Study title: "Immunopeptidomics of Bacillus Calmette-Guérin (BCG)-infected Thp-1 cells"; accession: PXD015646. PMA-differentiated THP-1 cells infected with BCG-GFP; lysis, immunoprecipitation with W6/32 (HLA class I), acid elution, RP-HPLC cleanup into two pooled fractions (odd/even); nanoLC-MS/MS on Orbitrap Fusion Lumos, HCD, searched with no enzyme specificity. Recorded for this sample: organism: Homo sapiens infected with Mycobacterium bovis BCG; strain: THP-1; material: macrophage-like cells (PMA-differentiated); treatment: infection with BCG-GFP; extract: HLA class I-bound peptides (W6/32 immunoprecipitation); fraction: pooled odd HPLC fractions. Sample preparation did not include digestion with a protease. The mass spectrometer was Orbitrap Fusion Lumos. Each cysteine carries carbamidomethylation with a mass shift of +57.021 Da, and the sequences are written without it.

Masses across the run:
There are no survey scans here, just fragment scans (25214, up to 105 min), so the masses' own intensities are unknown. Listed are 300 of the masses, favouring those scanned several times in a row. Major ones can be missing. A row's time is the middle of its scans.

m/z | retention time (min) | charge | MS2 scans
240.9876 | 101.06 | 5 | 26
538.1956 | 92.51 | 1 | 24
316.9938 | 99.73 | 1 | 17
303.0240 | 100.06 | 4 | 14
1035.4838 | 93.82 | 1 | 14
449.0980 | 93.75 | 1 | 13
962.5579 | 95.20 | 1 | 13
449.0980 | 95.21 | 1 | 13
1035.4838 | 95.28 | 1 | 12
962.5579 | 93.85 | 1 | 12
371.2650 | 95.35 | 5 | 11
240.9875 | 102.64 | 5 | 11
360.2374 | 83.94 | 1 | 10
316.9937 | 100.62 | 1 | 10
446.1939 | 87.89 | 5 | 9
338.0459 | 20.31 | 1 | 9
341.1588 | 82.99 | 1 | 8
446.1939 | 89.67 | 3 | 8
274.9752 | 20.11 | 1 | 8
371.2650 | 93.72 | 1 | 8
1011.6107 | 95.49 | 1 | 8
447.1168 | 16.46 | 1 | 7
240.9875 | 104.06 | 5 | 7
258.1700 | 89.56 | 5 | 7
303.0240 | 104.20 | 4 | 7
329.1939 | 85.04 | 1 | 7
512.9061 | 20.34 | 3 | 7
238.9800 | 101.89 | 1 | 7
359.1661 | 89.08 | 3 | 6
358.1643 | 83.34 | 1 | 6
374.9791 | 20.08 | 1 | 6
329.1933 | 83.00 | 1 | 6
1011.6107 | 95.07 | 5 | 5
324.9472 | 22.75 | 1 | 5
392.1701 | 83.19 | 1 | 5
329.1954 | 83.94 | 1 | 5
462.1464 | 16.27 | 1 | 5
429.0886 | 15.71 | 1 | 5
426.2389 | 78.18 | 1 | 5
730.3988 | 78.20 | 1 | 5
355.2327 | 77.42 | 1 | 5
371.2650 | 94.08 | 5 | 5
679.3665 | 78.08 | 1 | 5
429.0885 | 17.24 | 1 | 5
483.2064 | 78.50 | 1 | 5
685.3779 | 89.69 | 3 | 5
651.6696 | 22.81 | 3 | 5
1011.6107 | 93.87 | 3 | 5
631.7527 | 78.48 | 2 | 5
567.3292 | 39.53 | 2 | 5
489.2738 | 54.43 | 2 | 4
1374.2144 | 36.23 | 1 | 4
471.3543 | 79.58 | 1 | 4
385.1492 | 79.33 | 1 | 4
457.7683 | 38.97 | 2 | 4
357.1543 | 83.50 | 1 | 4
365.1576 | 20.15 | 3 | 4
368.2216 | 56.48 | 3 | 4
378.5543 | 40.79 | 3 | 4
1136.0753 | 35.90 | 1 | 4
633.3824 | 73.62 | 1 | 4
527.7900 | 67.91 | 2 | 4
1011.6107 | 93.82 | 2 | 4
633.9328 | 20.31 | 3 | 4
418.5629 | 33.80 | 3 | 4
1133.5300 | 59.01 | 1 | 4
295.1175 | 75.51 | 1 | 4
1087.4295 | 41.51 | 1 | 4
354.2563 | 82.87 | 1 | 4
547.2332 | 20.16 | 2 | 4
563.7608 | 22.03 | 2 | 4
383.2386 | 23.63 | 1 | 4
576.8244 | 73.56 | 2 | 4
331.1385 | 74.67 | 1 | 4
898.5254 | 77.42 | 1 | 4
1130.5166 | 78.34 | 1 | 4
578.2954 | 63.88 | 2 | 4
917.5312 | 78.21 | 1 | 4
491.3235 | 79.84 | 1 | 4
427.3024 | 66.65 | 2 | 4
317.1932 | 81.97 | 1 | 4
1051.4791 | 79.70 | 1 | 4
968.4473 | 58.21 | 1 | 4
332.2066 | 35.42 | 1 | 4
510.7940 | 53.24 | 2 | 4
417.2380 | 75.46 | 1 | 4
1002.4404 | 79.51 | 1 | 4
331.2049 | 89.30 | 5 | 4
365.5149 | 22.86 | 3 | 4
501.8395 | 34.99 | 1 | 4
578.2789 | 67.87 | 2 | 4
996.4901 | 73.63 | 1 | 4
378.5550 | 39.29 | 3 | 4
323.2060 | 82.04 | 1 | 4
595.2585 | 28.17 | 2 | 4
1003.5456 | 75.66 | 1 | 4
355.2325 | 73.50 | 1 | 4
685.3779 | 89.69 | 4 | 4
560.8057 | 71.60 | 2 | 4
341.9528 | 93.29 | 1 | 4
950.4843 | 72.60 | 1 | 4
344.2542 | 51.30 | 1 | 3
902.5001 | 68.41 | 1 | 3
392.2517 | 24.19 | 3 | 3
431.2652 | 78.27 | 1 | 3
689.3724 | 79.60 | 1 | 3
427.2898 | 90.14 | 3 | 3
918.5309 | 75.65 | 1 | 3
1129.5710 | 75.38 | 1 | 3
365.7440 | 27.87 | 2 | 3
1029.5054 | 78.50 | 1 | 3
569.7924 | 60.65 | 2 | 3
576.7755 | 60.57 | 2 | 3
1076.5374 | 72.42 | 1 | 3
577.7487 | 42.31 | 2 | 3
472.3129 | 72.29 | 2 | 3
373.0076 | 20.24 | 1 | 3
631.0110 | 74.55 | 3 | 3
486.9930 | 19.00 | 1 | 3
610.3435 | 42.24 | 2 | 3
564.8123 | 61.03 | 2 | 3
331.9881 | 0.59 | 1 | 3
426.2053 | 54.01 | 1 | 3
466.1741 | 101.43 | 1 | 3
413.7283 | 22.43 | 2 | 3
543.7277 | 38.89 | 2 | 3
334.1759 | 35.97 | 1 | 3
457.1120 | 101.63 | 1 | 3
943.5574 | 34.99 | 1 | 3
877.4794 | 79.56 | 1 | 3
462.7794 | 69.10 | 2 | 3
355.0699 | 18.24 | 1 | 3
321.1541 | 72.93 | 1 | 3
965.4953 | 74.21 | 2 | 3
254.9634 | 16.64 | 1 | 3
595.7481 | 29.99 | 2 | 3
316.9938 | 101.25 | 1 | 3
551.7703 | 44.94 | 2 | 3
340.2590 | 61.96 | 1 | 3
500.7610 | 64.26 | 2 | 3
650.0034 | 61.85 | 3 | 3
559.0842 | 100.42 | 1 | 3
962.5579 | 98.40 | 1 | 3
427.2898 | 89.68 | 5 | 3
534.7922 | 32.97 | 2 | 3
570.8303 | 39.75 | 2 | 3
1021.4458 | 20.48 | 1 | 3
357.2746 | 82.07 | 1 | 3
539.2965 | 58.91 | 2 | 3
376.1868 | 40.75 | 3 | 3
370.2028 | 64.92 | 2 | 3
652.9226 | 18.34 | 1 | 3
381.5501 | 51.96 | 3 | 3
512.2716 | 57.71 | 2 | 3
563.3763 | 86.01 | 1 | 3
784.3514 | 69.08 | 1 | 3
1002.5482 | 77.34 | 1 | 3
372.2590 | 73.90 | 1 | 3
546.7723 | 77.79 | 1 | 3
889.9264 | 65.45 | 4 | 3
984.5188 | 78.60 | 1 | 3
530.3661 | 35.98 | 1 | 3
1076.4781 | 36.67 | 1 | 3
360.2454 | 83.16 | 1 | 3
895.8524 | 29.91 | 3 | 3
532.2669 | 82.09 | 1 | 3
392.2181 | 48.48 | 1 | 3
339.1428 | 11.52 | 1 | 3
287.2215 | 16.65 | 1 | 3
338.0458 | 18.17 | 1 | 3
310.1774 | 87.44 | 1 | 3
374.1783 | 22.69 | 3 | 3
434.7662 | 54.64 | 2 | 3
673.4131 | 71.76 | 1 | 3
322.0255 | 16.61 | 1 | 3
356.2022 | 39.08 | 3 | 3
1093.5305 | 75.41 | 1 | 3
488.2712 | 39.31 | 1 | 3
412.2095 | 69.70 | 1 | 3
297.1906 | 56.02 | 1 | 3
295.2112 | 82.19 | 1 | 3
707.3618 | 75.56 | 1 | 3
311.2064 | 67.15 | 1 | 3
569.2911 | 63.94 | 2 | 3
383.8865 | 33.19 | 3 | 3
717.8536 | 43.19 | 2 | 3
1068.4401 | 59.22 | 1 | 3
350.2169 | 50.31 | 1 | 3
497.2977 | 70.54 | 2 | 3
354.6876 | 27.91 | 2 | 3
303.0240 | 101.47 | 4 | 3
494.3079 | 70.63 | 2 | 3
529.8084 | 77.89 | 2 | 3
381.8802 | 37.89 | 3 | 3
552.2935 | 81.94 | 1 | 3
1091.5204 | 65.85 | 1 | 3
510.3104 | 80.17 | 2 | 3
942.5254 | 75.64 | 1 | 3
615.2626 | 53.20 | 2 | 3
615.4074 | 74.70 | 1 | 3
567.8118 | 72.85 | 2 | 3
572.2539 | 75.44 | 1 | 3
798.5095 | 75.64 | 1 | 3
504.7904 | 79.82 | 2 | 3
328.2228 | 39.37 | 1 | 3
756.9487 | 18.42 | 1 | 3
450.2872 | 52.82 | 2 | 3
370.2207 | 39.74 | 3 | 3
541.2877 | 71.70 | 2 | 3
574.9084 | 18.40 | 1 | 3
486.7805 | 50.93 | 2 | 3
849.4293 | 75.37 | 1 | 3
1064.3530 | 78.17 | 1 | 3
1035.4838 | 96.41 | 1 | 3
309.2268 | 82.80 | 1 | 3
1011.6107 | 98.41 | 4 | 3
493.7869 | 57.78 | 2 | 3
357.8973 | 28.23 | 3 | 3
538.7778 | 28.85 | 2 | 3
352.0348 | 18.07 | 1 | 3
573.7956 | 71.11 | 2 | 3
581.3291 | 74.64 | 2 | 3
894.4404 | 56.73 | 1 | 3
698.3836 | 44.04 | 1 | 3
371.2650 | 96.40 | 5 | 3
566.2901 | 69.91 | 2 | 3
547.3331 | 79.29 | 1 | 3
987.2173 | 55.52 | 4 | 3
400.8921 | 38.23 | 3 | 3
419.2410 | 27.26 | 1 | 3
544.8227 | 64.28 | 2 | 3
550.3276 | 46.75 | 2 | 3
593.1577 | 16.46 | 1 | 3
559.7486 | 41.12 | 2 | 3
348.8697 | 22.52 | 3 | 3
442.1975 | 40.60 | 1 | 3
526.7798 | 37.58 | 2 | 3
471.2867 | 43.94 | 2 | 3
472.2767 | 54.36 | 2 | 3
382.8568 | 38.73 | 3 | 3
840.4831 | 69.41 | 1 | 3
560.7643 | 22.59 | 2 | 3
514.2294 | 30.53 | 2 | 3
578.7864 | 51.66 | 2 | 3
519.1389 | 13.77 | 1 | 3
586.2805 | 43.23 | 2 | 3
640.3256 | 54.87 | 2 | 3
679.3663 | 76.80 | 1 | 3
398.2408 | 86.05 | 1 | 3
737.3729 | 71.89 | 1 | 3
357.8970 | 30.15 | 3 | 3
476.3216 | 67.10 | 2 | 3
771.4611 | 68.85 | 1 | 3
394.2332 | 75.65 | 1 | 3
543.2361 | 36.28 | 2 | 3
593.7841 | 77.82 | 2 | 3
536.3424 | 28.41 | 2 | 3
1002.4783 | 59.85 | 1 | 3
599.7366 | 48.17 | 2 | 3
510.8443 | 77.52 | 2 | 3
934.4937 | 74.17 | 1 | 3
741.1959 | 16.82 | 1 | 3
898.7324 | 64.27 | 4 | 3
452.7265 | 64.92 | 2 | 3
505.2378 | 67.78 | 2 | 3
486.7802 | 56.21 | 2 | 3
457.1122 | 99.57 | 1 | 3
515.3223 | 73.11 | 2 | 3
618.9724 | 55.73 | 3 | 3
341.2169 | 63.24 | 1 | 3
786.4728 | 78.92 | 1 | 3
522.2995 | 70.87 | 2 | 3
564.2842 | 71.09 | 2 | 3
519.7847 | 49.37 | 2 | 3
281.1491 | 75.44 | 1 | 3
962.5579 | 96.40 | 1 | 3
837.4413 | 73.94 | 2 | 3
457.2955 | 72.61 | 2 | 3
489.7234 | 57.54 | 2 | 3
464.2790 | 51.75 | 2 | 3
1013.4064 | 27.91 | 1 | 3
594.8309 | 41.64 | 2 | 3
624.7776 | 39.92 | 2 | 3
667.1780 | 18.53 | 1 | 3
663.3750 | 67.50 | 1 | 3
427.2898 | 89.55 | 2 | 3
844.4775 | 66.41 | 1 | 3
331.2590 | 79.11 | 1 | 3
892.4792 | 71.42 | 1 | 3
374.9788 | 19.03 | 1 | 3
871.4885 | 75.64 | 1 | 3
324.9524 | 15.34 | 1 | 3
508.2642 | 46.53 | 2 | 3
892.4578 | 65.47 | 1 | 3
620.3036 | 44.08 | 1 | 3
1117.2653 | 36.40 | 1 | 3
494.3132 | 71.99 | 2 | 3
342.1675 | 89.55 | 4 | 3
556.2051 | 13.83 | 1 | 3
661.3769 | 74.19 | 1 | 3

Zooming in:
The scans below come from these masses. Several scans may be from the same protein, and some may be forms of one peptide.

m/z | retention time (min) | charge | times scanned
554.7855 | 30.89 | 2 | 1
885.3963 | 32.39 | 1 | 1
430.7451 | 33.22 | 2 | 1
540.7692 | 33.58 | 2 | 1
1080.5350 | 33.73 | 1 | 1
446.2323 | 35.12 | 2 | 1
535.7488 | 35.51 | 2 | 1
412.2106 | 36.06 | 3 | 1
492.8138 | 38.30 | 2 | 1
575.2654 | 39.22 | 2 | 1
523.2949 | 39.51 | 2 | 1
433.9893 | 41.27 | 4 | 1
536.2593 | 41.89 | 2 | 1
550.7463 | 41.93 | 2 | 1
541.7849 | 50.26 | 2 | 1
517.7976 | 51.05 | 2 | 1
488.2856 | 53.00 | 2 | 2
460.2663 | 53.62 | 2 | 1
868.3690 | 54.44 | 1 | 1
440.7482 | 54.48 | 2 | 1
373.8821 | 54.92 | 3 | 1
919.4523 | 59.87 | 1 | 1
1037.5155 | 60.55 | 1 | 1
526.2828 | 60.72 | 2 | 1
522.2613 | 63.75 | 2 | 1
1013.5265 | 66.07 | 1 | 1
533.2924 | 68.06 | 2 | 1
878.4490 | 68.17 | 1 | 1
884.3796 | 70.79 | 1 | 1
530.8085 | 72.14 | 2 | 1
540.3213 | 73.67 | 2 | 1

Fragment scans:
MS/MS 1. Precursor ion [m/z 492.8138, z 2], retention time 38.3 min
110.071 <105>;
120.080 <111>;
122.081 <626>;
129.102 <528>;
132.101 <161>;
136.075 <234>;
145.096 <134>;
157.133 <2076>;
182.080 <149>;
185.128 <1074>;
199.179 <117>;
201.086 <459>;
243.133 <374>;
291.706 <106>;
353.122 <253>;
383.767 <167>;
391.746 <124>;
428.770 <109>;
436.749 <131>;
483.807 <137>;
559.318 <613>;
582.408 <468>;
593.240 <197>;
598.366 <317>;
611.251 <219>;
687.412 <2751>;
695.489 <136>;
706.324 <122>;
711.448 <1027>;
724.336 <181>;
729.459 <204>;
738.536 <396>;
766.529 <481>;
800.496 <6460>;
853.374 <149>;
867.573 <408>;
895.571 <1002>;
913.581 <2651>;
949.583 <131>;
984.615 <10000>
Sequence: ALLKRLAEA
Probability correct: 0.99
From: Outer dense fiber protein 2 (ODF2, Q5BJF6, Homo sapiens)
Peak annotations:
y5	559.318
y6 +K	687.412
y7 +L	800.496
y8 +L	913.581
b2 +AL	185.128
b5 +LKR	582.408
b5++	291.706
b6 +L	695.489
b7 +A	766.529
b7++	383.767
b8 +E	895.571
y2-H2O	201.086
y7-H2O++	391.746
a2	157.133
a7	738.536
a8	867.573
prec-H2O++	483.807
prec	984.615

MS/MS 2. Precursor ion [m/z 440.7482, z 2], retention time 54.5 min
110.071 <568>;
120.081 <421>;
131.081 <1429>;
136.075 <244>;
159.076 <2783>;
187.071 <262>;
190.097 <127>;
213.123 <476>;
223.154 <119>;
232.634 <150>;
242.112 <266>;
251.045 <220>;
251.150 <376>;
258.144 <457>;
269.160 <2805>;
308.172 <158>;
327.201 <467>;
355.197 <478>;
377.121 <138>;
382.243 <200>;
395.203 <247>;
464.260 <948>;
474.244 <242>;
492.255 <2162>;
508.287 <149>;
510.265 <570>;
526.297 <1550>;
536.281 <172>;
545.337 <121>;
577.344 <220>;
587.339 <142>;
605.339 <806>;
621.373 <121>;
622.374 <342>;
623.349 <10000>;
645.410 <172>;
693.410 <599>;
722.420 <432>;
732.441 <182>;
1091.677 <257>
Sequence: SAVPSGLHL
Probability correct: 0.99
From: Serine/threonine-protein kinase haspin (HASPIN, Q8TF76, Homo sapiens)
Peak annotations:
y2 +HL	269.160
y3 +L	382.243
y5 +SG	526.297
y6 +P	623.349
y7 +V	722.420
b2 +SA	159.076
b3 +V	258.144
b4 +P	355.197
y2-H2O	251.150
y5-H2O	508.287
y6-H2O	605.339
a2	131.081
a4	327.201
internal PSG	242.112
internal GLH	308.172
internal SGLH	395.203
internal PSGLH	492.255
imm. H	110.071

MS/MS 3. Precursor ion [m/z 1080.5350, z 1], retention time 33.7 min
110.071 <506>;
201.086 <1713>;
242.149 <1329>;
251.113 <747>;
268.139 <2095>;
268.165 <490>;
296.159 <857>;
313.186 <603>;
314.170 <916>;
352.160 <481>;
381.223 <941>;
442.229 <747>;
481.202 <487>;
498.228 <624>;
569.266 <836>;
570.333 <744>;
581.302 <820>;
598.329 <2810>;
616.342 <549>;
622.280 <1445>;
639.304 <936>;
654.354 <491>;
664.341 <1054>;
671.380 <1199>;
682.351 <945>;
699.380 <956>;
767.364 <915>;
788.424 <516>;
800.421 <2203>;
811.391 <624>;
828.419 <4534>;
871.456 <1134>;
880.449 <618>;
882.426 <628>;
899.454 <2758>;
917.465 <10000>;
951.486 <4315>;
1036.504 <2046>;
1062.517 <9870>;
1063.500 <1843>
Sequence: EAIQRTEAY
Probability correct: 0.99
From: Protein transport protein Sec16A (SEC16A, O15027, Homo sapiens)
Peak annotations:
y5	639.304
y6 +Q	767.364
y7 +I	880.449
y8 +A	951.486
b2 +EA	201.086
b3 +I	314.170
b4 +Q	442.229
b5 +R	598.329
b6 +T	699.380
b7 +E	828.419
b8 +A	899.454
y5-NH3	622.280
b5-NH3	581.302
b6-NH3	682.351
b7-NH3	811.391
b8-NH3	882.426
a5	570.333
a6	671.380
a7	800.421
a8	871.456
prec-H2O	1062.517
prec-NH3	1063.500
internal IQ	242.149
internal AIQ	313.186

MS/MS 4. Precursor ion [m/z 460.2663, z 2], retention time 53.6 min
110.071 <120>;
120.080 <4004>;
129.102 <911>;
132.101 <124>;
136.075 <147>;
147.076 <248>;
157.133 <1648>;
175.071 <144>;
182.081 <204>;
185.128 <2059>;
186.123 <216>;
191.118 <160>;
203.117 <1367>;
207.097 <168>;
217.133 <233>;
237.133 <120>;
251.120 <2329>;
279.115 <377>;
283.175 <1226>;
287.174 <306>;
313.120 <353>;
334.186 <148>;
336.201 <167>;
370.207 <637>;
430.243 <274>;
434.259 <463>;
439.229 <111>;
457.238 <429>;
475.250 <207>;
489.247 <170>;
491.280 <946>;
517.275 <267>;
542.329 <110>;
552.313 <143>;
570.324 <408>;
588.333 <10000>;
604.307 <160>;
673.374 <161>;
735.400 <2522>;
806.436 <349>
Sequence: LAFPGKSSL
Probability correct: 0.99
From: Zinc finger protein 619 (ZNF619, Q8N2I2, Homo sapiens)
Peak annotations:
y1 +L	132.101
y4 +KSS	434.259
y5 +G	491.280
y6 +P	588.333
y7 +F	735.400
y8 +A	806.436
b2 +LA	185.128
y6-H2O	570.324
a2	157.133
internal SS-CO	147.076
internal SS	175.071
internal GK	186.123
internal PGK	283.175
internal PGKS	370.207
internal FPGK	430.243
internal PGKSS	457.238
imm. F	120.080

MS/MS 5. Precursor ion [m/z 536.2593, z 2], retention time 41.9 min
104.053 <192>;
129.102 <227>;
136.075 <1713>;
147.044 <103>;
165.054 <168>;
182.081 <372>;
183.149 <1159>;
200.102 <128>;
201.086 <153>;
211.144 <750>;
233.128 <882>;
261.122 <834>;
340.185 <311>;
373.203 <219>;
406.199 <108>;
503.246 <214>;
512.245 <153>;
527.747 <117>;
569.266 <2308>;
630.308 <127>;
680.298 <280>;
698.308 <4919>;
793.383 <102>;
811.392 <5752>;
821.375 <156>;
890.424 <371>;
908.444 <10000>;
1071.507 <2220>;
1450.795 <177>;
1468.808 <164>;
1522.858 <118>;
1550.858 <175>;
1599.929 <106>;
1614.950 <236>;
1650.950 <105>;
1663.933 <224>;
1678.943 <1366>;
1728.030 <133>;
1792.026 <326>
Sequence: YPLEGSRSY
Probability correct: 0.99
From: Suppressor of cytokine signaling 6 (SOCS6, O14544, Homo sapiens)
Peak annotations:
y1 +Y	182.081
y4 +SRS	512.245
y5 +G	569.266
y6 +E	698.308
y7 +L	811.392
y7++	406.199
y8 +P	908.444
b2 +YP	261.122
b4 +LE	503.246
y6-H2O	680.298
y7-H2O	793.383
a2	233.128
prec-NH3++	527.747
prec	1071.507
internal PL-CO	183.149
internal PL	211.144
internal PLE	340.185
imm. Y	136.075

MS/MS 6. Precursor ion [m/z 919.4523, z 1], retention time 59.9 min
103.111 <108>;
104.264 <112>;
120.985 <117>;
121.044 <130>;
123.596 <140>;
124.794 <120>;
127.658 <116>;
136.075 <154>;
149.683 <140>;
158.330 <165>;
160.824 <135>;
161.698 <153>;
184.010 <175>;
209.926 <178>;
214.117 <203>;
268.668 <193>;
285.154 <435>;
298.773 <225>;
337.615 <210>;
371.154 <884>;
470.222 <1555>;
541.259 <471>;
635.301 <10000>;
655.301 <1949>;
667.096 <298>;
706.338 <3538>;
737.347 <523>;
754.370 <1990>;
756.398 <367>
Sequence: NVAPSGEVF
Probability correct: 0.99
From: Sentrin-specific protease 2 (SENP2, Q9HC62, Homo sapiens)
Peak annotations:
y6	635.301
y7 +A	706.338
b2 +NV	214.117
b3 +A	285.154
b7	655.301
b8 +V	754.370
b8-NH3	737.347
internal PSGE	371.154
internal PSGEV	470.222

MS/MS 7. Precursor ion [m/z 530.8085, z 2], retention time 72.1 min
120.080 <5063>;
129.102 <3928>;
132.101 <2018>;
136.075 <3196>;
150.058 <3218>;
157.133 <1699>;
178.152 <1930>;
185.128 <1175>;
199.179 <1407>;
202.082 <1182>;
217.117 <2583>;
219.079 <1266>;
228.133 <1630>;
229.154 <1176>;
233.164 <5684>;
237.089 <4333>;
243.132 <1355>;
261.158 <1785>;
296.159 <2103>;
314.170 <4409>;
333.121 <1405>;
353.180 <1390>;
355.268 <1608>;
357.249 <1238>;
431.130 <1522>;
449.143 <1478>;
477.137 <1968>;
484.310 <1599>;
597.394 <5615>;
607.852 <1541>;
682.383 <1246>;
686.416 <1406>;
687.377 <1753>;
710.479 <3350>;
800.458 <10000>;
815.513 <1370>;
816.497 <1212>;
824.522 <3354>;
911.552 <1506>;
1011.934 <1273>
Sequence: KLIEILNSM
Probability correct: 0.99
From: CBP80/20-dependent translation initiation factor (CTIF, O43310, Homo sapiens)
Peak annotations:
y1 +M	150.058
y2 +S	237.089
b3 +KLI	355.268
b4 +E	484.310
b5 +I	597.394
b6 +L	710.479
b7 +N	824.522
b8 +S	911.552
y2-H2O	219.079
y3-H2O	333.121

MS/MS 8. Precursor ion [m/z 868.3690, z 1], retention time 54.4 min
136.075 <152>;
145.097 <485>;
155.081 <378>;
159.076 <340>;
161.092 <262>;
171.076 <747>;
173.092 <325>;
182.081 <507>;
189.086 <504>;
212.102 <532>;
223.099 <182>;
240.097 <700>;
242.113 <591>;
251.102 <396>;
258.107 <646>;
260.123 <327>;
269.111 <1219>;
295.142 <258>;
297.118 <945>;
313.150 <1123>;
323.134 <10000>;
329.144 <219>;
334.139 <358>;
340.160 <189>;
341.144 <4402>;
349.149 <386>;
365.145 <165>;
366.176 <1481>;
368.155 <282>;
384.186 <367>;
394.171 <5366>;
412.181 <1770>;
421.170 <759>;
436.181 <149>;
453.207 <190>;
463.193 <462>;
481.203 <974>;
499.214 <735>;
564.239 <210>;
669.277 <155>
Sequence: [-17.0265]-QGATASTSY
Probability correct: 0.99
From: Ubiquitin-conjugating enzyme E2 J1 (UBE2J1, Q9Y385, Homo sapiens)
Peak annotations:
y1 +Y	182.081
y2 +S	269.111
b3 +[-17.0265]-QGA	240.097
b4 +T	341.144
b5 +A	412.181
b6 +S	499.214
y2-H2O	251.102
b4-H2O	323.134
b5-H2O	394.171
b6-H2O	481.203
b8-H2O	669.277
a3	212.102
a4	313.150
a5	384.186
internal AT-CO	145.097
internal AT-H2O	155.081
internal AS	159.076
internal ST-CO	161.092
internal ST-H2O	171.076
internal AT	173.092
internal ST	189.086
internal TAS-H2O	242.113
internal TAS	260.123
imm. Y	136.075

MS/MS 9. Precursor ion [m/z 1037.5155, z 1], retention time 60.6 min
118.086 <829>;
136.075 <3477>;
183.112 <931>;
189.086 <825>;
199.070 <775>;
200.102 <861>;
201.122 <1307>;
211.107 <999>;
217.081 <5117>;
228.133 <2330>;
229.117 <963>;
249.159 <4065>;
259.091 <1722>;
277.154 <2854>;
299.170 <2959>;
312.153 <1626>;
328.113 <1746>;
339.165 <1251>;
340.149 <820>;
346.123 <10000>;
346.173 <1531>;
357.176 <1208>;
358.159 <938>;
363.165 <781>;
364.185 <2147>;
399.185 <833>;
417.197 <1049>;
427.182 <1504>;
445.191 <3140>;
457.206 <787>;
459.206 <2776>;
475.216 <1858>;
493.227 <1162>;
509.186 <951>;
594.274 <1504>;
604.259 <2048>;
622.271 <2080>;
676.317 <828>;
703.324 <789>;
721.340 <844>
Sequence: YLSEEVQAV
Probability correct: 0.99
From: Ubiquitin carboxyl-terminal hydrolase 39 (USP39, Q53GS9, Homo sapiens)
Peak annotations:
y1 +V	118.086
b2 +YL	277.154
b3 +S	364.185
b4 +E	493.227
b5 +E	622.271
b6 +V	721.340
y3-H2O	299.170
b4-H2O	475.216
b5-H2O	604.259
b6-H2O	703.324
a2	249.159
a5	594.274
internal SEE-H2O	328.113
internal EVQ-H2O	339.165
internal EEV-H2O	340.149
internal SEE	346.123
internal EVQ	357.176
internal EEV	358.159
internal SEEV	445.191
internal LSEE	459.206
imm. Y	136.075

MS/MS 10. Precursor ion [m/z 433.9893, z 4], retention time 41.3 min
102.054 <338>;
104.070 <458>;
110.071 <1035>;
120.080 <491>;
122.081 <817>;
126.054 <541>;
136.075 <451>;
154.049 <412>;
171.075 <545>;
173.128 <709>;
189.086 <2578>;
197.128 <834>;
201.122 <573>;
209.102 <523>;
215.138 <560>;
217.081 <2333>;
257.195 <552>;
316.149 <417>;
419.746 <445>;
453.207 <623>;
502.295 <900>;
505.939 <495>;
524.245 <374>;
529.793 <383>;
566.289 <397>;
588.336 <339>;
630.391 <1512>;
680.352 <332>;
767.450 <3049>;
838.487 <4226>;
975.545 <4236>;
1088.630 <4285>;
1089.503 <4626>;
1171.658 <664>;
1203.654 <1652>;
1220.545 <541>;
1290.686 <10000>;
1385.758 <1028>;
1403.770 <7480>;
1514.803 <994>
Sequence: no reliable match

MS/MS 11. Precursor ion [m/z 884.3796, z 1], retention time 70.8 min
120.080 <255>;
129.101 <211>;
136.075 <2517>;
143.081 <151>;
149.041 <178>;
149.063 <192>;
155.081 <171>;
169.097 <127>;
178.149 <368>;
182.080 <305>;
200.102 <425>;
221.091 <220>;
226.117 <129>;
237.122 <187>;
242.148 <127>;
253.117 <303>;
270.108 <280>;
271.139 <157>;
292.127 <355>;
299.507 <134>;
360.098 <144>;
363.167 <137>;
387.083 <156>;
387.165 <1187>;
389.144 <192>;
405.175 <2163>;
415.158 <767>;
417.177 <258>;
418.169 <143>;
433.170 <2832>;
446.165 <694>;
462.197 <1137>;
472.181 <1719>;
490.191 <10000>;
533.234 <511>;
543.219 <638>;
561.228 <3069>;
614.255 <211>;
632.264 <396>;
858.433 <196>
Sequence: [-17.0265]-QGTYGAAAY
Probability correct: 0.99
From: Probable ATP-dependent RNA helicase DDX17 (DDX17, Q92841, Homo sapiens)
Peak annotations:
y1 +Y	182.080
y2 +A	253.117
b3 +[-17.0265]-QGT	270.108
b4 +Y	433.170
b5 +G	490.191
b6 +A	561.228
b7 +A	632.264
b4-H2O	415.158
b5-H2O	472.181
b6-H2O	543.219
b7-H2O	614.255
a4	405.175
a5	462.197
a6	533.234
internal AA	143.081
internal GAA	200.102
internal YG	221.091
internal GAAA	271.139
internal YGA	292.127
internal YGAA	363.167
imm. Y	136.075

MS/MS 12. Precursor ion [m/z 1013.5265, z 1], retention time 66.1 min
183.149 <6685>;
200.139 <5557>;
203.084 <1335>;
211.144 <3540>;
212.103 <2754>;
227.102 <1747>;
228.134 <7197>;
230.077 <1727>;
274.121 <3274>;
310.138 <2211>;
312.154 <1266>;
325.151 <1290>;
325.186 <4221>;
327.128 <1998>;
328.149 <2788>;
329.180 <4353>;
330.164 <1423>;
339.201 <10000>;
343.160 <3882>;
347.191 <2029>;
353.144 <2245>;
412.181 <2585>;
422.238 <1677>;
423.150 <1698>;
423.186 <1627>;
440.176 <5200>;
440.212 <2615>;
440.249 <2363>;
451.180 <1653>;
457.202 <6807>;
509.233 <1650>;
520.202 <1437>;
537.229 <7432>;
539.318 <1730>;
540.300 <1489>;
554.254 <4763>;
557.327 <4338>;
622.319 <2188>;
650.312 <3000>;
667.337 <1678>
Sequence: NLDNPIQTV
Probability correct: 0.99
From: BOS complex subunit NOMO1 (NOMO1, Q15155, Homo sapiens) (or a close relative)
Peak annotations:
y3 +QTV	347.191
y5 +PI	557.327
b2 +NL	228.134
b3 +D	343.160
b4 +N	457.202
b5 +P	554.254
b6 +I	667.337
y3-H2O	329.180
y5-H2O	539.318
y5-NH3	540.300
b4-NH3	440.176
b5-NH3	537.229
b6-NH3	650.312
a2	200.139
internal PI-CO	183.149
internal PI	211.144
internal NP	212.103
internal DN	230.077
internal NPI	325.186
internal DNP	327.128
internal PIQ	339.201
internal LDNP	440.212
internal PIQT	440.249

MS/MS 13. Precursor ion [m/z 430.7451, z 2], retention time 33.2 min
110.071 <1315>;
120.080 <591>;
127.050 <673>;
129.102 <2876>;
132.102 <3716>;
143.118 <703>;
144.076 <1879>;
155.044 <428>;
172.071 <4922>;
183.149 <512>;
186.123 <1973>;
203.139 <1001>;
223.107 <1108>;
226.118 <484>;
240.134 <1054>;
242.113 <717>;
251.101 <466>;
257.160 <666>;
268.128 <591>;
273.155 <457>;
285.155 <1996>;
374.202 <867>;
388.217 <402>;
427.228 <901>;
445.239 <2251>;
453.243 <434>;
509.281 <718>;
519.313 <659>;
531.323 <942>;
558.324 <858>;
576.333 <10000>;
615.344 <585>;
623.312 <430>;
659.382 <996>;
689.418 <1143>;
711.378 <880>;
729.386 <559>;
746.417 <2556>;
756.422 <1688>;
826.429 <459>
Sequence: NGIGKSTAL
Probability correct: 0.99
From: ATP-binding cassette sub-family E member 1 (ABCE1, P61221, Homo sapiens)
Peak annotations:
y1 +L	132.102
y2 +A	203.139
y5 +KST	519.313
y6 +G	576.333
y7 +I	689.418
b2 +NG	172.071
b3 +I	285.155
b8	729.386
y6-H2O	558.324
b2-NH3	155.044
b3-NH3	268.128
b5-NH3	453.243
b8-H2O	711.378
a2	144.076
a3	257.160
internal GK	186.123
internal GKS	273.155
internal GKST	374.202
internal KSTA	388.217

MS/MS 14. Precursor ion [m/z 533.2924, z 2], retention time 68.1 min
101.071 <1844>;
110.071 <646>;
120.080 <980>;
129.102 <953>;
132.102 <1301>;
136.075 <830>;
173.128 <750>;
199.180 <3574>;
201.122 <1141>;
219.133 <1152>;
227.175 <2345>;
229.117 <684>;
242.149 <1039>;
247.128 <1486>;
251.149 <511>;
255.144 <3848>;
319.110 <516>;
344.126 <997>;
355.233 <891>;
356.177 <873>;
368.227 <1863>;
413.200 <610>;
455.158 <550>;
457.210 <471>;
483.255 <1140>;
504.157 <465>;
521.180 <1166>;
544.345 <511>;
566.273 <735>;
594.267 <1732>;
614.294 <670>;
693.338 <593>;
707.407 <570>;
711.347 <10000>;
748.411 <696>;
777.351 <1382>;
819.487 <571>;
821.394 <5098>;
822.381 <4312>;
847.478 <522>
Sequence: ILQPMDIHV
Probability correct: 0.99
From: Intermembrane lipid transfer protein VPS13C (VPS13C, Q709C8, Homo sapiens)
Peak annotations:
y2 +HV	255.144
y3 +I	368.227
y4 +D	483.255
y5 +M	614.294
y6 +P	711.347
y6++	356.177
b2 +IL	227.175
b3 +Q	355.233
y6-H2O	693.338
y7-H2O	821.394
y7-NH3	822.381
a2	199.180
internal DI-CO	201.122
internal DI	229.117
internal LQ	242.149
internal IH	251.149
internal PMD	344.126
internal PMDI	457.210
internal PMDIH	594.267
imm. Q	101.071
imm. H	110.071

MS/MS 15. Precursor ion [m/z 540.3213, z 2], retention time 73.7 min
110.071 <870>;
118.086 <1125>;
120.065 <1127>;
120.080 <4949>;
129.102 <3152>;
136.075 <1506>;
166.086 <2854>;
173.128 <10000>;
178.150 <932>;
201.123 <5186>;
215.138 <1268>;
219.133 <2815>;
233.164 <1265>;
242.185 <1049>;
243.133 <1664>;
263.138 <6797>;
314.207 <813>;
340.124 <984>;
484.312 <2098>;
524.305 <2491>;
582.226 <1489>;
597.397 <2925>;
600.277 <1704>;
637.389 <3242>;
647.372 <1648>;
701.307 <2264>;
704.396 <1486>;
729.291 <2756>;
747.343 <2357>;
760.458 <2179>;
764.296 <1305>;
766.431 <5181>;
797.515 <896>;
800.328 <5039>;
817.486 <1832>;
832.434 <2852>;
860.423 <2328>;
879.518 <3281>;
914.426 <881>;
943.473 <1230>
Sequence: SLIEIKLYT
Probability correct: 0.99
From: BOS complex subunit NOMO1 (NOMO1, Q15155, Homo sapiens) (or a close relative)
Peak annotations:
y1 +T	120.065
y4 +KLY	524.305
y5 +I	637.389
y6 +E	766.431
y7 +I	879.518
b2 +SL	201.123
b3 +I	314.207
b7	797.515
a2	173.128
internal IEIK	484.312
imm. Y	136.075

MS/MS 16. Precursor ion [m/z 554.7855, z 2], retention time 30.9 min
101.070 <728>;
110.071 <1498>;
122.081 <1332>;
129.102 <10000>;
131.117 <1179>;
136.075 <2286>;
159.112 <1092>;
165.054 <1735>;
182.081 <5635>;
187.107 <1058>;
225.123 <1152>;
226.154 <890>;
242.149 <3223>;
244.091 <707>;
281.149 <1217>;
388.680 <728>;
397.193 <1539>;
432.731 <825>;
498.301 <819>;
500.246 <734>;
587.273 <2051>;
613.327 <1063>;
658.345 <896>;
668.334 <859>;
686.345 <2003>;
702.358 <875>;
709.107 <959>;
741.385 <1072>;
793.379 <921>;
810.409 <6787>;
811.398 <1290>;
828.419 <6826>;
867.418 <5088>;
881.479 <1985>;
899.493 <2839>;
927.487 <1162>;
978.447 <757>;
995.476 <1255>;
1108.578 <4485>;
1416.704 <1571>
Sequence: LQKQDQSVY
Probability correct: 0.99
From: Paired immunoglobulin-like type 2 receptor alpha (PILRA, Q9UKJ1, Homo sapiens)
Peak annotations:
y1 +Y	182.081
y2 +V	281.149
y7	867.418
y8 +Q	995.476
b2 +LQ	242.149
b4 +KQ	498.301
b5 +D	613.327
b6 +Q	741.385
b7 +S	828.419
b8 +V	927.487
y8-NH3	978.447
b2-NH3	225.123
b7-H2O	810.409
b7-NH3	811.398
a8	899.493
internal SV-CO	159.112
internal SV	187.107
internal QD	244.091
internal QKQD	500.246
imm. Q	101.070
imm. Y	136.075

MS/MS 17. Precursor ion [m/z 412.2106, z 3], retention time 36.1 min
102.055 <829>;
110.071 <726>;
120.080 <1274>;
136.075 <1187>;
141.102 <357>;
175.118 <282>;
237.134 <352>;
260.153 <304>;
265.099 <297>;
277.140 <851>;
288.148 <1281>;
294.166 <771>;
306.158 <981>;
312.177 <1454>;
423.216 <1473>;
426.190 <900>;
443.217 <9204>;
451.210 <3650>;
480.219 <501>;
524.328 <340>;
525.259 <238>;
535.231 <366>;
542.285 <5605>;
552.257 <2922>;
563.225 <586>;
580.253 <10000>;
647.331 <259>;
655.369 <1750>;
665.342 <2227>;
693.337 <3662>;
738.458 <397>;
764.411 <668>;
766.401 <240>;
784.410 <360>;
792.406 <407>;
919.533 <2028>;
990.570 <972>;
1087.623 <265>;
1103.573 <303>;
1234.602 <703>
Sequence: RMYELVHRM
Probability correct: 0.99
From: mRNA export factor GLE1 (GLE1, Q53GS7, Homo sapiens)
Peak annotations:
y2 +RM	306.158
y3 +H	443.217
y4 +V	542.285
y5 +L	655.369
y6 +E	784.410
b2 +RM	288.148
b3 +Y	451.210
b4 +E	580.253
b5 +L	693.337
b6 +V	792.406
y3-NH3	426.190
y4-NH3	525.259
y6-H2O	766.401
b4-NH3	563.225
a2	260.153
a3	423.216
a4	552.257
a5	665.342
a6	764.411
internal VH	237.134
internal HR	294.166
imm. E	102.055
imm. H	110.071
imm. Y	136.075

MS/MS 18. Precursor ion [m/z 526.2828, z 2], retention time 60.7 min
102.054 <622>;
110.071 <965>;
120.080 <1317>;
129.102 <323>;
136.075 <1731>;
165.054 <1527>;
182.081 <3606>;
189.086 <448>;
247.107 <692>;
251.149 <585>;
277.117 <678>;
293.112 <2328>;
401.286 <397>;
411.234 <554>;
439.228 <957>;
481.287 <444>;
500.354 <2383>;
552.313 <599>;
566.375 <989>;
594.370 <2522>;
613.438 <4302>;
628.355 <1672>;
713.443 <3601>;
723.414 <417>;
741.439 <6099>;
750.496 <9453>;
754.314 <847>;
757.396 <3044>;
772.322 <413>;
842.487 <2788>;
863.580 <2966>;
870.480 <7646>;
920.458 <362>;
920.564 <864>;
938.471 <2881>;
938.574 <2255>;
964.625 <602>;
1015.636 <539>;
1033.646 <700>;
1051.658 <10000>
Sequence: IPRGGLFEY
Probability correct: 0.99
From: 3-oxo-5-alpha-steroid 4-dehydrogenase 1 (SRD5A1, P18405, Homo sapiens)
Peak annotations:
y1 +Y	182.081
y8	938.471
b5	481.287
b6 +L	594.370
b7 +F	741.439
b8 +E	870.480
y2-H2O	293.112
y8-H2O	920.458
a6	566.375
a7	713.443
a8	842.487
internal PRGGLF	628.355
imm. E	102.054
imm. F	120.080
imm. Y	136.075
Probably mixed in: STLHLVLRL, 2+, precursor 526.33. Ions: b2 189.086, y3 401.286, b4 439.228, y4 500.354, b5 552.313, y5 613.438, y6 750.496, y7 863.580, b8 920.564, y8 964.625

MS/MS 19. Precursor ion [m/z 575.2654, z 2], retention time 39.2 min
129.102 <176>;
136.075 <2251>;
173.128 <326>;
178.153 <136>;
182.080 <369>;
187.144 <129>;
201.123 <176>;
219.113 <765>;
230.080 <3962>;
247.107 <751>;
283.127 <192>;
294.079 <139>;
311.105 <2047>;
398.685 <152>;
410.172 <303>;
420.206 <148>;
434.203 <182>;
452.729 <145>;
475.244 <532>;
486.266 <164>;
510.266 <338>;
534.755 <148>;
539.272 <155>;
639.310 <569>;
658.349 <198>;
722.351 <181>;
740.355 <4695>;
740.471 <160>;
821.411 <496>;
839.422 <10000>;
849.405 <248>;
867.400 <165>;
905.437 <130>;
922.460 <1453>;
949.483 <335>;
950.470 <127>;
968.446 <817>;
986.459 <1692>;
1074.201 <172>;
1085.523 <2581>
Sequence: YM[+15.9949]VTERATY
Probability correct: 0.99
From: 5'-3' exonuclease PLD3 (PLD3, Q8IV08, Homo sapiens)
Peak annotations:
y1 +Y	182.080
y2 +T	283.127
y4 +RA	510.266
y5 +E	639.310
y6 +T	740.355
y7 +V	839.422
y8 +M[+15.9949]	986.459
b2 +YM[+15.9949]	311.105
b3 +V	410.172
b6++ +TER	398.685
b7 +A	867.400
b7++	434.203
b8 +T	968.446
y6-H2O	722.351
y7-H2O	821.411
y8-CH4SO	922.460
b2-CH4SO	247.107
internal VT-CO	173.128
internal VT	201.123
internal VTER	486.266
imm. Y	136.075

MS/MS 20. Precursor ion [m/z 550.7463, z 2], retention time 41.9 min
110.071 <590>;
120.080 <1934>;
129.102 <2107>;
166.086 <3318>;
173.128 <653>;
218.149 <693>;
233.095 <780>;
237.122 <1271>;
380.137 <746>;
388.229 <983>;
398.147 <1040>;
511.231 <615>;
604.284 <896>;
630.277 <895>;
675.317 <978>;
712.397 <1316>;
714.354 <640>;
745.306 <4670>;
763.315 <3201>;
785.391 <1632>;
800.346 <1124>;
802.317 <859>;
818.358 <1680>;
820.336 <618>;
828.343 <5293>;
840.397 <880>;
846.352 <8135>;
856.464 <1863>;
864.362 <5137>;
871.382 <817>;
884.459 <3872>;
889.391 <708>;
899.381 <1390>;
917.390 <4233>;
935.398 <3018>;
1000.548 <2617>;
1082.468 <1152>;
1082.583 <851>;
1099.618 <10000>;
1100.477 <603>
Sequence: EMHLHDTAF
Probability correct: 0.99
From: Choline/ethanolaminephosphotransferase 1 (CEPT1, Q9Y6K0, Homo sapiens)
Peak annotations:
y1 +F	166.086
y2 +A	237.122
y7	840.397
b3 +EMH	398.147
b4 +L	511.231
b6 +HD	763.315
b7 +T	864.362
b8 +A	935.398
b3-H2O	380.137
b5-H2O	630.277
b6-H2O	745.306
b7-H2O	846.352
b8-H2O	917.390
a2	233.095
prec	1100.477
imm. H	110.071
imm. F	120.080

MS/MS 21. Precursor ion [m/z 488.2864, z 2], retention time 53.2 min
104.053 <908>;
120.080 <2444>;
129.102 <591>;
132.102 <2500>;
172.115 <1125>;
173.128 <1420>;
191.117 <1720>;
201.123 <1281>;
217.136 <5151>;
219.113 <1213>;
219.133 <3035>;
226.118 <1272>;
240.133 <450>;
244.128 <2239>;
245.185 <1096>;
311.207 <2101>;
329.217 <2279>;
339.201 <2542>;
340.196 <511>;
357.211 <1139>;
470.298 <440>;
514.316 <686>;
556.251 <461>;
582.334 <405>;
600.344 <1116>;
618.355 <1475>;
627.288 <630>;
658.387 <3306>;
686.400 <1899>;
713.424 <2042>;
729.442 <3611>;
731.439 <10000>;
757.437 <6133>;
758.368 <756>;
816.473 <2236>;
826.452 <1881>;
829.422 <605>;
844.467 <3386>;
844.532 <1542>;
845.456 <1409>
Sequence: MIIRATASL
Probability correct: 0.99
From: E3 ubiquitin-protein ligase RNF130 (RNF130, Q86XS8, Homo sapiens)
Peak annotations:
y1 +L	132.102
y2 +S	219.133
y6	618.355
y7 +I	731.439
b4	514.316
b6 +AT	686.400
b7 +A	757.437
b8 +S	844.467
y2-H2O	201.123
y6-H2O	600.344
y7-H2O	713.424
b8-H2O	826.452
a2	217.136
a7	729.442
a8	816.473
internal ATA-H2O	226.118
internal ATA	244.128
imm. M	104.053

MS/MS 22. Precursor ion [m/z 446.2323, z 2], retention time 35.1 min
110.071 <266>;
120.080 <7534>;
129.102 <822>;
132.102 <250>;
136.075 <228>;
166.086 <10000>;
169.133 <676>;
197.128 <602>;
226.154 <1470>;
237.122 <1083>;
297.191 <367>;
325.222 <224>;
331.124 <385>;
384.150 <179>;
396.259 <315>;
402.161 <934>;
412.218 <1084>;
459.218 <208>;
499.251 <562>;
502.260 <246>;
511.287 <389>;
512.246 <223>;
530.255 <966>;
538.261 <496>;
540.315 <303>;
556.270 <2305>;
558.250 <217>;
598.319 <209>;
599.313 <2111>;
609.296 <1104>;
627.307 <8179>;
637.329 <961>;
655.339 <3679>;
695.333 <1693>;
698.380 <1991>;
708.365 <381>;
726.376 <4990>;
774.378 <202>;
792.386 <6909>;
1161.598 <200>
Sequence: VPKADSGAF
Probability correct: 0.99
From: Integral membrane protein DGCR2/IDD (DGCR2, P98153, Homo sapiens)
Peak annotations:
y1 +F	166.086
y2 +A	237.122
y7	695.333
y8 +P	792.386
b2 +VP	197.128
b3 +K	325.222
b4 +A	396.259
b5 +D	511.287
b6 +S	598.319
b7 +G	655.339
b8 +A	726.376
y8-H2O	774.378
b7-H2O	637.329
b8-H2O	708.365
a2	169.133
a8	698.380
internal PK	226.154
internal PKA	297.191
internal ADSG	331.124
internal PKAD	412.218
internal PKADS	499.251
internal PKADSG	556.270
imm. F	120.080

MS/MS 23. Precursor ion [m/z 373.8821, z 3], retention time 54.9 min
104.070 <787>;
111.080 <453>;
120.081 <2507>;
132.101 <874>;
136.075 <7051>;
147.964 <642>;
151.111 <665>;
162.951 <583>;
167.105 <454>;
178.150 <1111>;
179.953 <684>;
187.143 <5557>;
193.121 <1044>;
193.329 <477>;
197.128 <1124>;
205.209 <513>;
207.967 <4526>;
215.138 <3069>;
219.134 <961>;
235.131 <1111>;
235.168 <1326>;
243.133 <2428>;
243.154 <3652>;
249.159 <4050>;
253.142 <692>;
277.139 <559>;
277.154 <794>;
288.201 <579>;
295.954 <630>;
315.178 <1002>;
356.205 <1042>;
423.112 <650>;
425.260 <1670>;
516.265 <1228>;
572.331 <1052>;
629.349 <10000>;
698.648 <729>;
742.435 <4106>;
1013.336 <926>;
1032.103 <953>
Sequence: TLYLGFHRL
Probability correct: 0.99
From: Ubiquitin conjugation factor E4 A (UBE4A, Q14139, Homo sapiens)
Peak annotations:
y1 +L	132.101
y2 +R	288.201
y3 +H	425.260
y4 +F	572.331
y5 +G	629.349
y5++	315.178
y6 +L	742.435
b2 +TL	215.138
b2-H2O	197.128
a2	187.143
internal LY-CO	249.159
internal LY	277.154
imm. F	120.081
imm. Y	136.075

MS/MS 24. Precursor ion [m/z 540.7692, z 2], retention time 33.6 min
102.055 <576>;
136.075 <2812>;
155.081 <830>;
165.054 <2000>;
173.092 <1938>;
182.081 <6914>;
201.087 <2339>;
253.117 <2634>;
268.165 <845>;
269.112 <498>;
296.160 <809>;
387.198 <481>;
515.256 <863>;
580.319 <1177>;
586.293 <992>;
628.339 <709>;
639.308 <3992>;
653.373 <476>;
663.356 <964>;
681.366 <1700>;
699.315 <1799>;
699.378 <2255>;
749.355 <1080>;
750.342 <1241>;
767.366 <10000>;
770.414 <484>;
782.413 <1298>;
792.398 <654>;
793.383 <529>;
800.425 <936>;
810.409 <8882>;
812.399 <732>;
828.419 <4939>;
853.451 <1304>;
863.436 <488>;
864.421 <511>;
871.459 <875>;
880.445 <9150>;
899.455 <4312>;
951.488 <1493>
The same neutral mass as scan 3, in a different charge state and at about the same time. Shared peaks include that scan's b2, b6, b7, b8, y5, y6, y7 and y8.
Sequence: EAIQRTEAY
Probability correct: 0.99
From: Protein transport protein Sec16A (SEC16A, O15027, Homo sapiens)
Peak annotations:
y1 +Y	182.081
y2 +A	253.117
y5 +RTE	639.308
y6 +Q	767.366
y7 +I	880.445
y8 +A	951.488
b2 +EA	201.087
b6	699.378
b7 +E	828.419
b8 +A	899.455
y6-H2O	749.355
y6-NH3	750.342
b3-H2O	296.160
b5-H2O	580.319
b6-H2O	681.366
b7-H2O	810.409
a1	102.055
a2	173.092
a7	800.425
a8	871.459
internal RTE	387.198
internal QRTE	515.256
imm. Y	136.075

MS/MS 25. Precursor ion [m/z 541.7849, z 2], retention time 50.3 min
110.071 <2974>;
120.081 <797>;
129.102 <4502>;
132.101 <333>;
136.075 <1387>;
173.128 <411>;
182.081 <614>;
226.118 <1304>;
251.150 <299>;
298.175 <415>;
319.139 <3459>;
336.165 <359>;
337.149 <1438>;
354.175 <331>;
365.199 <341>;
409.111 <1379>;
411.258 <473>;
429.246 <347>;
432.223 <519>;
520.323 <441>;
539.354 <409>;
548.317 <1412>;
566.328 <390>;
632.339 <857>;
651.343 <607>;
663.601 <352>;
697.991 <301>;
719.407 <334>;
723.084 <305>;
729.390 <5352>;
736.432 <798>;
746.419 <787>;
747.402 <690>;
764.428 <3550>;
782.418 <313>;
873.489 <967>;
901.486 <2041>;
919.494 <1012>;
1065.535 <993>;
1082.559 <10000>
Sequence: [-17.0265]-QNKPSLLHY
Probability correct: 0.99
From: Mastermind-like protein 2 (MAML2, Q8IZL2, Homo sapiens)
Peak annotations:
y1 +Y	182.081
y2 +H	319.139
y3 +L	432.223
y5 +SL	632.339
y6 +P	729.390
y6++	365.199
y7++ +K	429.246
b3 +[-17.0265]-QNK	354.175
b4++ +P	226.118
b6 +SL	651.343
b7 +L	764.428
b8 +H	901.486
b3-H2O	336.165
b3-NH3	337.149
b7-H2O	746.419
b7-NH3	747.402
a7	736.432
a8	873.489
prec	1082.559
internal LH	251.150
internal PSL	298.175
internal PSLL	411.258
internal PSLLH	548.317
imm. H	110.071
imm. Y	136.075

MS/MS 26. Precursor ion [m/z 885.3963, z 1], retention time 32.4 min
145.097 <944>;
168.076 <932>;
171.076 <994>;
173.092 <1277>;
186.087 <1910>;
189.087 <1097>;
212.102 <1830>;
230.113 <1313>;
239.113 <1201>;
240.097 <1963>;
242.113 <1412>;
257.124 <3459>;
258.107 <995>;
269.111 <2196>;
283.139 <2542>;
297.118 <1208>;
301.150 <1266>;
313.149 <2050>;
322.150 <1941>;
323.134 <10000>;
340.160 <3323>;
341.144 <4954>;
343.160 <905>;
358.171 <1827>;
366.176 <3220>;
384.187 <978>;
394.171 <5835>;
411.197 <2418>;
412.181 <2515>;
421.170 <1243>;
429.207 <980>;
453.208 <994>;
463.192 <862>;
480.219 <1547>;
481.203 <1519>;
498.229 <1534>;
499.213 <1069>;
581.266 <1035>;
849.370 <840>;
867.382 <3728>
Against scan 8, this peptide measures about 17.03 Da heavier. Shared peaks include scan 8's y2. Shifted by that mass: scan 8's b3 to 257.124, b4 to 358.171, b5 to 429.207.
Sequence: QGATASTSY
Probability correct: 0.99
From: Ubiquitin-conjugating enzyme E2 J1 (UBE2J1, Q9Y385, Homo sapiens)
Peak annotations:
y2 +SY	269.111
b2 +QG	186.087
b3 +A	257.124
b4 +T	358.171
b5 +A	429.207
b4-H2O	340.160
b4-NH3	341.144
b5-H2O	411.197
b5-NH3	412.181
b6-H2O	498.229
b6-NH3	499.213
prec-H2O	867.382
internal GAT-H2O	212.102
internal GAT	230.113
internal GATA	301.150

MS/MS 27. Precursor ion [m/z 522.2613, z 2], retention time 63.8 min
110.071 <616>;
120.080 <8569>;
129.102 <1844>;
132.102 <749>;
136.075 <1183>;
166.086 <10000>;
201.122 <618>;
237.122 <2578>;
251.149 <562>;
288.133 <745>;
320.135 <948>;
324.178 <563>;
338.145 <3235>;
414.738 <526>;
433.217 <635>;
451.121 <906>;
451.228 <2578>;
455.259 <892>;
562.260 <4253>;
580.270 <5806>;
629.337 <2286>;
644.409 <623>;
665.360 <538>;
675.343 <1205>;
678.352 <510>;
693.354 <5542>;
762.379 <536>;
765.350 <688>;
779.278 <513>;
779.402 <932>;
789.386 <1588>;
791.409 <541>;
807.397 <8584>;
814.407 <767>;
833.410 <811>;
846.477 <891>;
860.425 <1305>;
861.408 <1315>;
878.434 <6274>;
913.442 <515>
Sequence: EAHLELNAF
Probability correct: 0.98
From: Probable phospholipid-transporting ATPase IIB (ATP9B, O43861, Homo sapiens) (or a close relative)
Peak annotations:
y1 +F	166.086
y2 +A	237.122
b3 +EAH	338.145
b4 +L	451.228
b5 +E	580.270
b6 +L	693.354
b7 +N	807.397
b8 +A	878.434
b3-H2O	320.135
b4-H2O	433.217
b5-H2O	562.260
b6-H2O	675.343
b7-H2O	789.386
b8-H2O	860.425
b8-NH3	861.408
a6	665.360
a7	779.402
internal HL	251.149
imm. H	110.071
imm. F	120.080

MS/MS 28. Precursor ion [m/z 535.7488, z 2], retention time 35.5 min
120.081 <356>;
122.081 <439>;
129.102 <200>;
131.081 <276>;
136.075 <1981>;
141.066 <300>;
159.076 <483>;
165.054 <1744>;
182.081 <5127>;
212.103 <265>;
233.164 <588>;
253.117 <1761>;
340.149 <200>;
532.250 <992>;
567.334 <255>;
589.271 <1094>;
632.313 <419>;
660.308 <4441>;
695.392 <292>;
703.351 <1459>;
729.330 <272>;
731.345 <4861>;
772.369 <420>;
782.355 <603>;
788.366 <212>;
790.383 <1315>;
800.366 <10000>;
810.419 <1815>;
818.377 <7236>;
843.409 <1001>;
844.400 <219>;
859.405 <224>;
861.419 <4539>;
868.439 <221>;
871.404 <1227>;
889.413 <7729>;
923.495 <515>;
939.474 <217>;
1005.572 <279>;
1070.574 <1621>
Sequence: RPYDGAASAY
Probability correct: 0.99
From: Protein transport protein Sec16A (SEC16A, O15027, Homo sapiens)
Peak annotations:
y1 +Y	182.081
y2 +A	253.117
y3 +S	340.149
b4	532.250
b5 +G	589.271
b6 +A	660.308
b7 +A	731.345
b8 +S	818.377
b9 +A	889.413
b8-H2O	800.366
b9-H2O	871.404
a6	632.313
a7	703.351
a8	790.383
a9	861.419
internal AS-CO	131.081
internal AS-H2O	141.066
internal AS	159.076
imm. Y	136.075

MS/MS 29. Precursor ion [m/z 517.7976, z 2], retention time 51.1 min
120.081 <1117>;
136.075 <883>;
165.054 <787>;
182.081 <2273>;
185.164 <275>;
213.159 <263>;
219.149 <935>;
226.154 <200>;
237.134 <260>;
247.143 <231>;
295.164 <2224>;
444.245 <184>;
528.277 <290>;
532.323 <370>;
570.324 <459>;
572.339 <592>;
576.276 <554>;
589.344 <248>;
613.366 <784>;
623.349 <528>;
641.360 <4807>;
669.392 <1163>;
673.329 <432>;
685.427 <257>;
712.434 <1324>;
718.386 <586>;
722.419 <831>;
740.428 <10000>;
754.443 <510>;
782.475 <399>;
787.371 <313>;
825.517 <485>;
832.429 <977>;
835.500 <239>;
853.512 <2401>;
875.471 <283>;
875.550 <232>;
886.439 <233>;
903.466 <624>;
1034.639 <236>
Sequence: APKGSSLVLY
Probability correct: 0.85
From: Sphingosine-1-phosphate lyase 1 (SGPL1, O95470, Homo sapiens)
Peak annotations:
y1 +Y	182.081
y2 +L	295.164
b6	528.277
b7 +L	641.360
b8 +V	740.428
b9 +L	853.512
b7-H2O	623.349
b8-H2O	722.419
b9-H2O	835.500
a7	613.366
a8	712.434
a9	825.517
internal LV-CO	185.164
internal LV	213.159
internal PK	226.154
internal PKGSSL	570.324
imm. Y	136.075

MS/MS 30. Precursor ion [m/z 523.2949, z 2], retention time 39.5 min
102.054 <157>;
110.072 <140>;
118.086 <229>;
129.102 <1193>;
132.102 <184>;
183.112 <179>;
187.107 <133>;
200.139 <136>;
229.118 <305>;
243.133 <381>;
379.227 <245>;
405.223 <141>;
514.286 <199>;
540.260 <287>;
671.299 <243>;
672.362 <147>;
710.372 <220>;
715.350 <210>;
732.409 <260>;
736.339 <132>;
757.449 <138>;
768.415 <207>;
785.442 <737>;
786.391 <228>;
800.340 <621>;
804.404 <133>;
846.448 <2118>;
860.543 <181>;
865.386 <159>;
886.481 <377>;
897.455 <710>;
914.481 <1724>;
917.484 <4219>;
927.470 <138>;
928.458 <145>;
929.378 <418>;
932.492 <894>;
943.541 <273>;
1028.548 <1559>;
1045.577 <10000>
Sequence: KANMRALEL
Probability correct: 0.98
From: Coiled-coil domain-containing protein 88B (CCDC88B, A6NC98, Homo sapiens)
Peak annotations:
y1 +L	132.102
y6	732.409
y7 +N	846.448
y8 +A	917.484
b2 +KA	200.139
b6	672.362
b7 +L	785.442
b8 +E	914.481
y2-H2O	243.133
b2-NH3	183.112
b7-NH3	768.415
b8-NH3	897.455
a7	757.449
prec-H2O++	514.286
prec	1045.577
imm. E	102.054

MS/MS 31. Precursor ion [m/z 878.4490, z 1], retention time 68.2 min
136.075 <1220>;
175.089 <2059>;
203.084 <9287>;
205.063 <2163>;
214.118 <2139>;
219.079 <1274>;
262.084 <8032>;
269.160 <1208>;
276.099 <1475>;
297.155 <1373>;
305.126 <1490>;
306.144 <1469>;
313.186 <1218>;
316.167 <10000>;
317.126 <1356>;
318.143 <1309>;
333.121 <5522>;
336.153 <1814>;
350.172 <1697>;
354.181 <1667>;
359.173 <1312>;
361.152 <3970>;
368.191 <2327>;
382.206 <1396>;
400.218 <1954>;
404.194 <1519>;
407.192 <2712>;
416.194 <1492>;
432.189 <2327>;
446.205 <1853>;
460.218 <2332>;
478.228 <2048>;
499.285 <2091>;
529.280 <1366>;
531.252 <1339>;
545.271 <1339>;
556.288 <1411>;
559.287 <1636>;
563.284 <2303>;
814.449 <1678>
Sequence: MAIVGGM[+15.9949]AL
Probability correct: 0.99
From: Mitochondrial fission 1 protein (FIS1, Q9Y3D6, Homo sapiens)
Peak annotations:
y3 +M[+15.9949]AL	350.172
y4 +G	407.192
y6 +VG	563.284
b2 +MA	203.084
b3 +I	316.167
b6 +VGG	529.280
y5-CH4SO	400.218
y6-CH4SO	499.285
a2	175.089
prec-CH4SO	814.449
internal VGG	214.118
internal GGM[+15.9949]	262.084
internal GM[+15.9949]A	276.099
internal GGM[+15.9949]A	333.121
internal VGGM[+15.9949]	361.152

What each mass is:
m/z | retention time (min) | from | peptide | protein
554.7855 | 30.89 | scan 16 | LQKQDQSVY | PILRA
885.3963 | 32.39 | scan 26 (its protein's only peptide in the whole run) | QGATASTSY | UBE2J1 (rests on one peptide)
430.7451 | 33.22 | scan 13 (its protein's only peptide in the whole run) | NGIGKSTAL | ABCE1 (rests on one peptide)
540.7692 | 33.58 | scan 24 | EAIQRTEAY | SEC16A
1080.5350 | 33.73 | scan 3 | EAIQRTEAY | SEC16A
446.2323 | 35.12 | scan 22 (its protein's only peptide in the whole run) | VPKADSGAF | DGCR2 (rests on one peptide)
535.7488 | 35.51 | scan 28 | RPYDGAASAY | SEC16A
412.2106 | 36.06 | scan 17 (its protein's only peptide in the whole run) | RMYELVHRM | GLE1 (rests on one peptide)
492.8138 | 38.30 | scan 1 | ALLKRLAEA | ODF2
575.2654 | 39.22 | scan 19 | YM[+15.9949]VTERATY | PLD3
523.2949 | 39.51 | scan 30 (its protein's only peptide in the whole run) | KANMRALEL | CCDC88B (rests on one peptide)
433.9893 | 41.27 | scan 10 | unknown | -
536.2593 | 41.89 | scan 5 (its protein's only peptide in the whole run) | YPLEGSRSY | SOCS6 (rests on one peptide)
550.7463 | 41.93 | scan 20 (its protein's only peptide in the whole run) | EMHLHDTAF | CEPT1 (rests on one peptide)
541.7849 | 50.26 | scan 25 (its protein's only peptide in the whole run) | [-17.0265]-QNKPSLLHY | MAML2 (rests on one peptide)
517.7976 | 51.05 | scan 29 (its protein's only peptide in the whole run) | APKGSSLVLY | SGPL1 (rests on one peptide)
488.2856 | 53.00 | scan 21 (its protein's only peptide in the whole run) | MIIRATASL | RNF130 (rests on one peptide)
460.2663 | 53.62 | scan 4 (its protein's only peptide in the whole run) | LAFPGKSSL | ZNF619 (rests on one peptide)
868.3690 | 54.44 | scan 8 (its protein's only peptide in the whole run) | [-17.0265]-QGATASTSY | UBE2J1 (rests on one peptide)
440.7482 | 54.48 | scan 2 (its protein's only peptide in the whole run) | SAVPSGLHL | HASPIN (rests on one peptide)
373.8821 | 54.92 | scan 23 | TLYLGFHRL | UBE4A
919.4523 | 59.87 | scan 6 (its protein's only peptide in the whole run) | NVAPSGEVF | SENP2 (rests on one peptide)
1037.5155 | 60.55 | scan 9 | YLSEEVQAV | USP39
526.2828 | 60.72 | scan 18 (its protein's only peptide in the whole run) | IPRGGLFEY | SRD5A1 (rests on one peptide)
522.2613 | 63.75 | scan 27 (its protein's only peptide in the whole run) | EAHLELNAF | ATP9B (or a close relative) (rests on one peptide)
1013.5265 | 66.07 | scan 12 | NLDNPIQTV | NOMO1 (or a close relative)
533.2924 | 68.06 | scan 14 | ILQPMDIHV | VPS13C
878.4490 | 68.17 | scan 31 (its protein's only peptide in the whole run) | MAIVGGM[+15.9949]AL | FIS1 (rests on one peptide)
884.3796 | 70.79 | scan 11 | [-17.0265]-QGTYGAAAY | DDX17
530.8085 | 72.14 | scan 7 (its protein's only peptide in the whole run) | KLIEILNSM | CTIF (rests on one peptide)
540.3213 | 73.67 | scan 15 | SLIEIKLYT | NOMO1 (or a close relative)

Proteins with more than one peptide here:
- Scans 3, 24 and 28: 2 peptides of Protein transport protein Sec16A (SEC16A, O15027, Homo sapiens). These scans cover residues 1200-1209 and 1778-1786 of its 2357 residues.
- Scans 12 and 15: 2 peptides of BOS complex subunit NOMO1 (NOMO1, Q15155, Homo sapiens). These scans cover residues 52-60 and 1082-1090 of its 1222 residues. Each could also come from a close relative.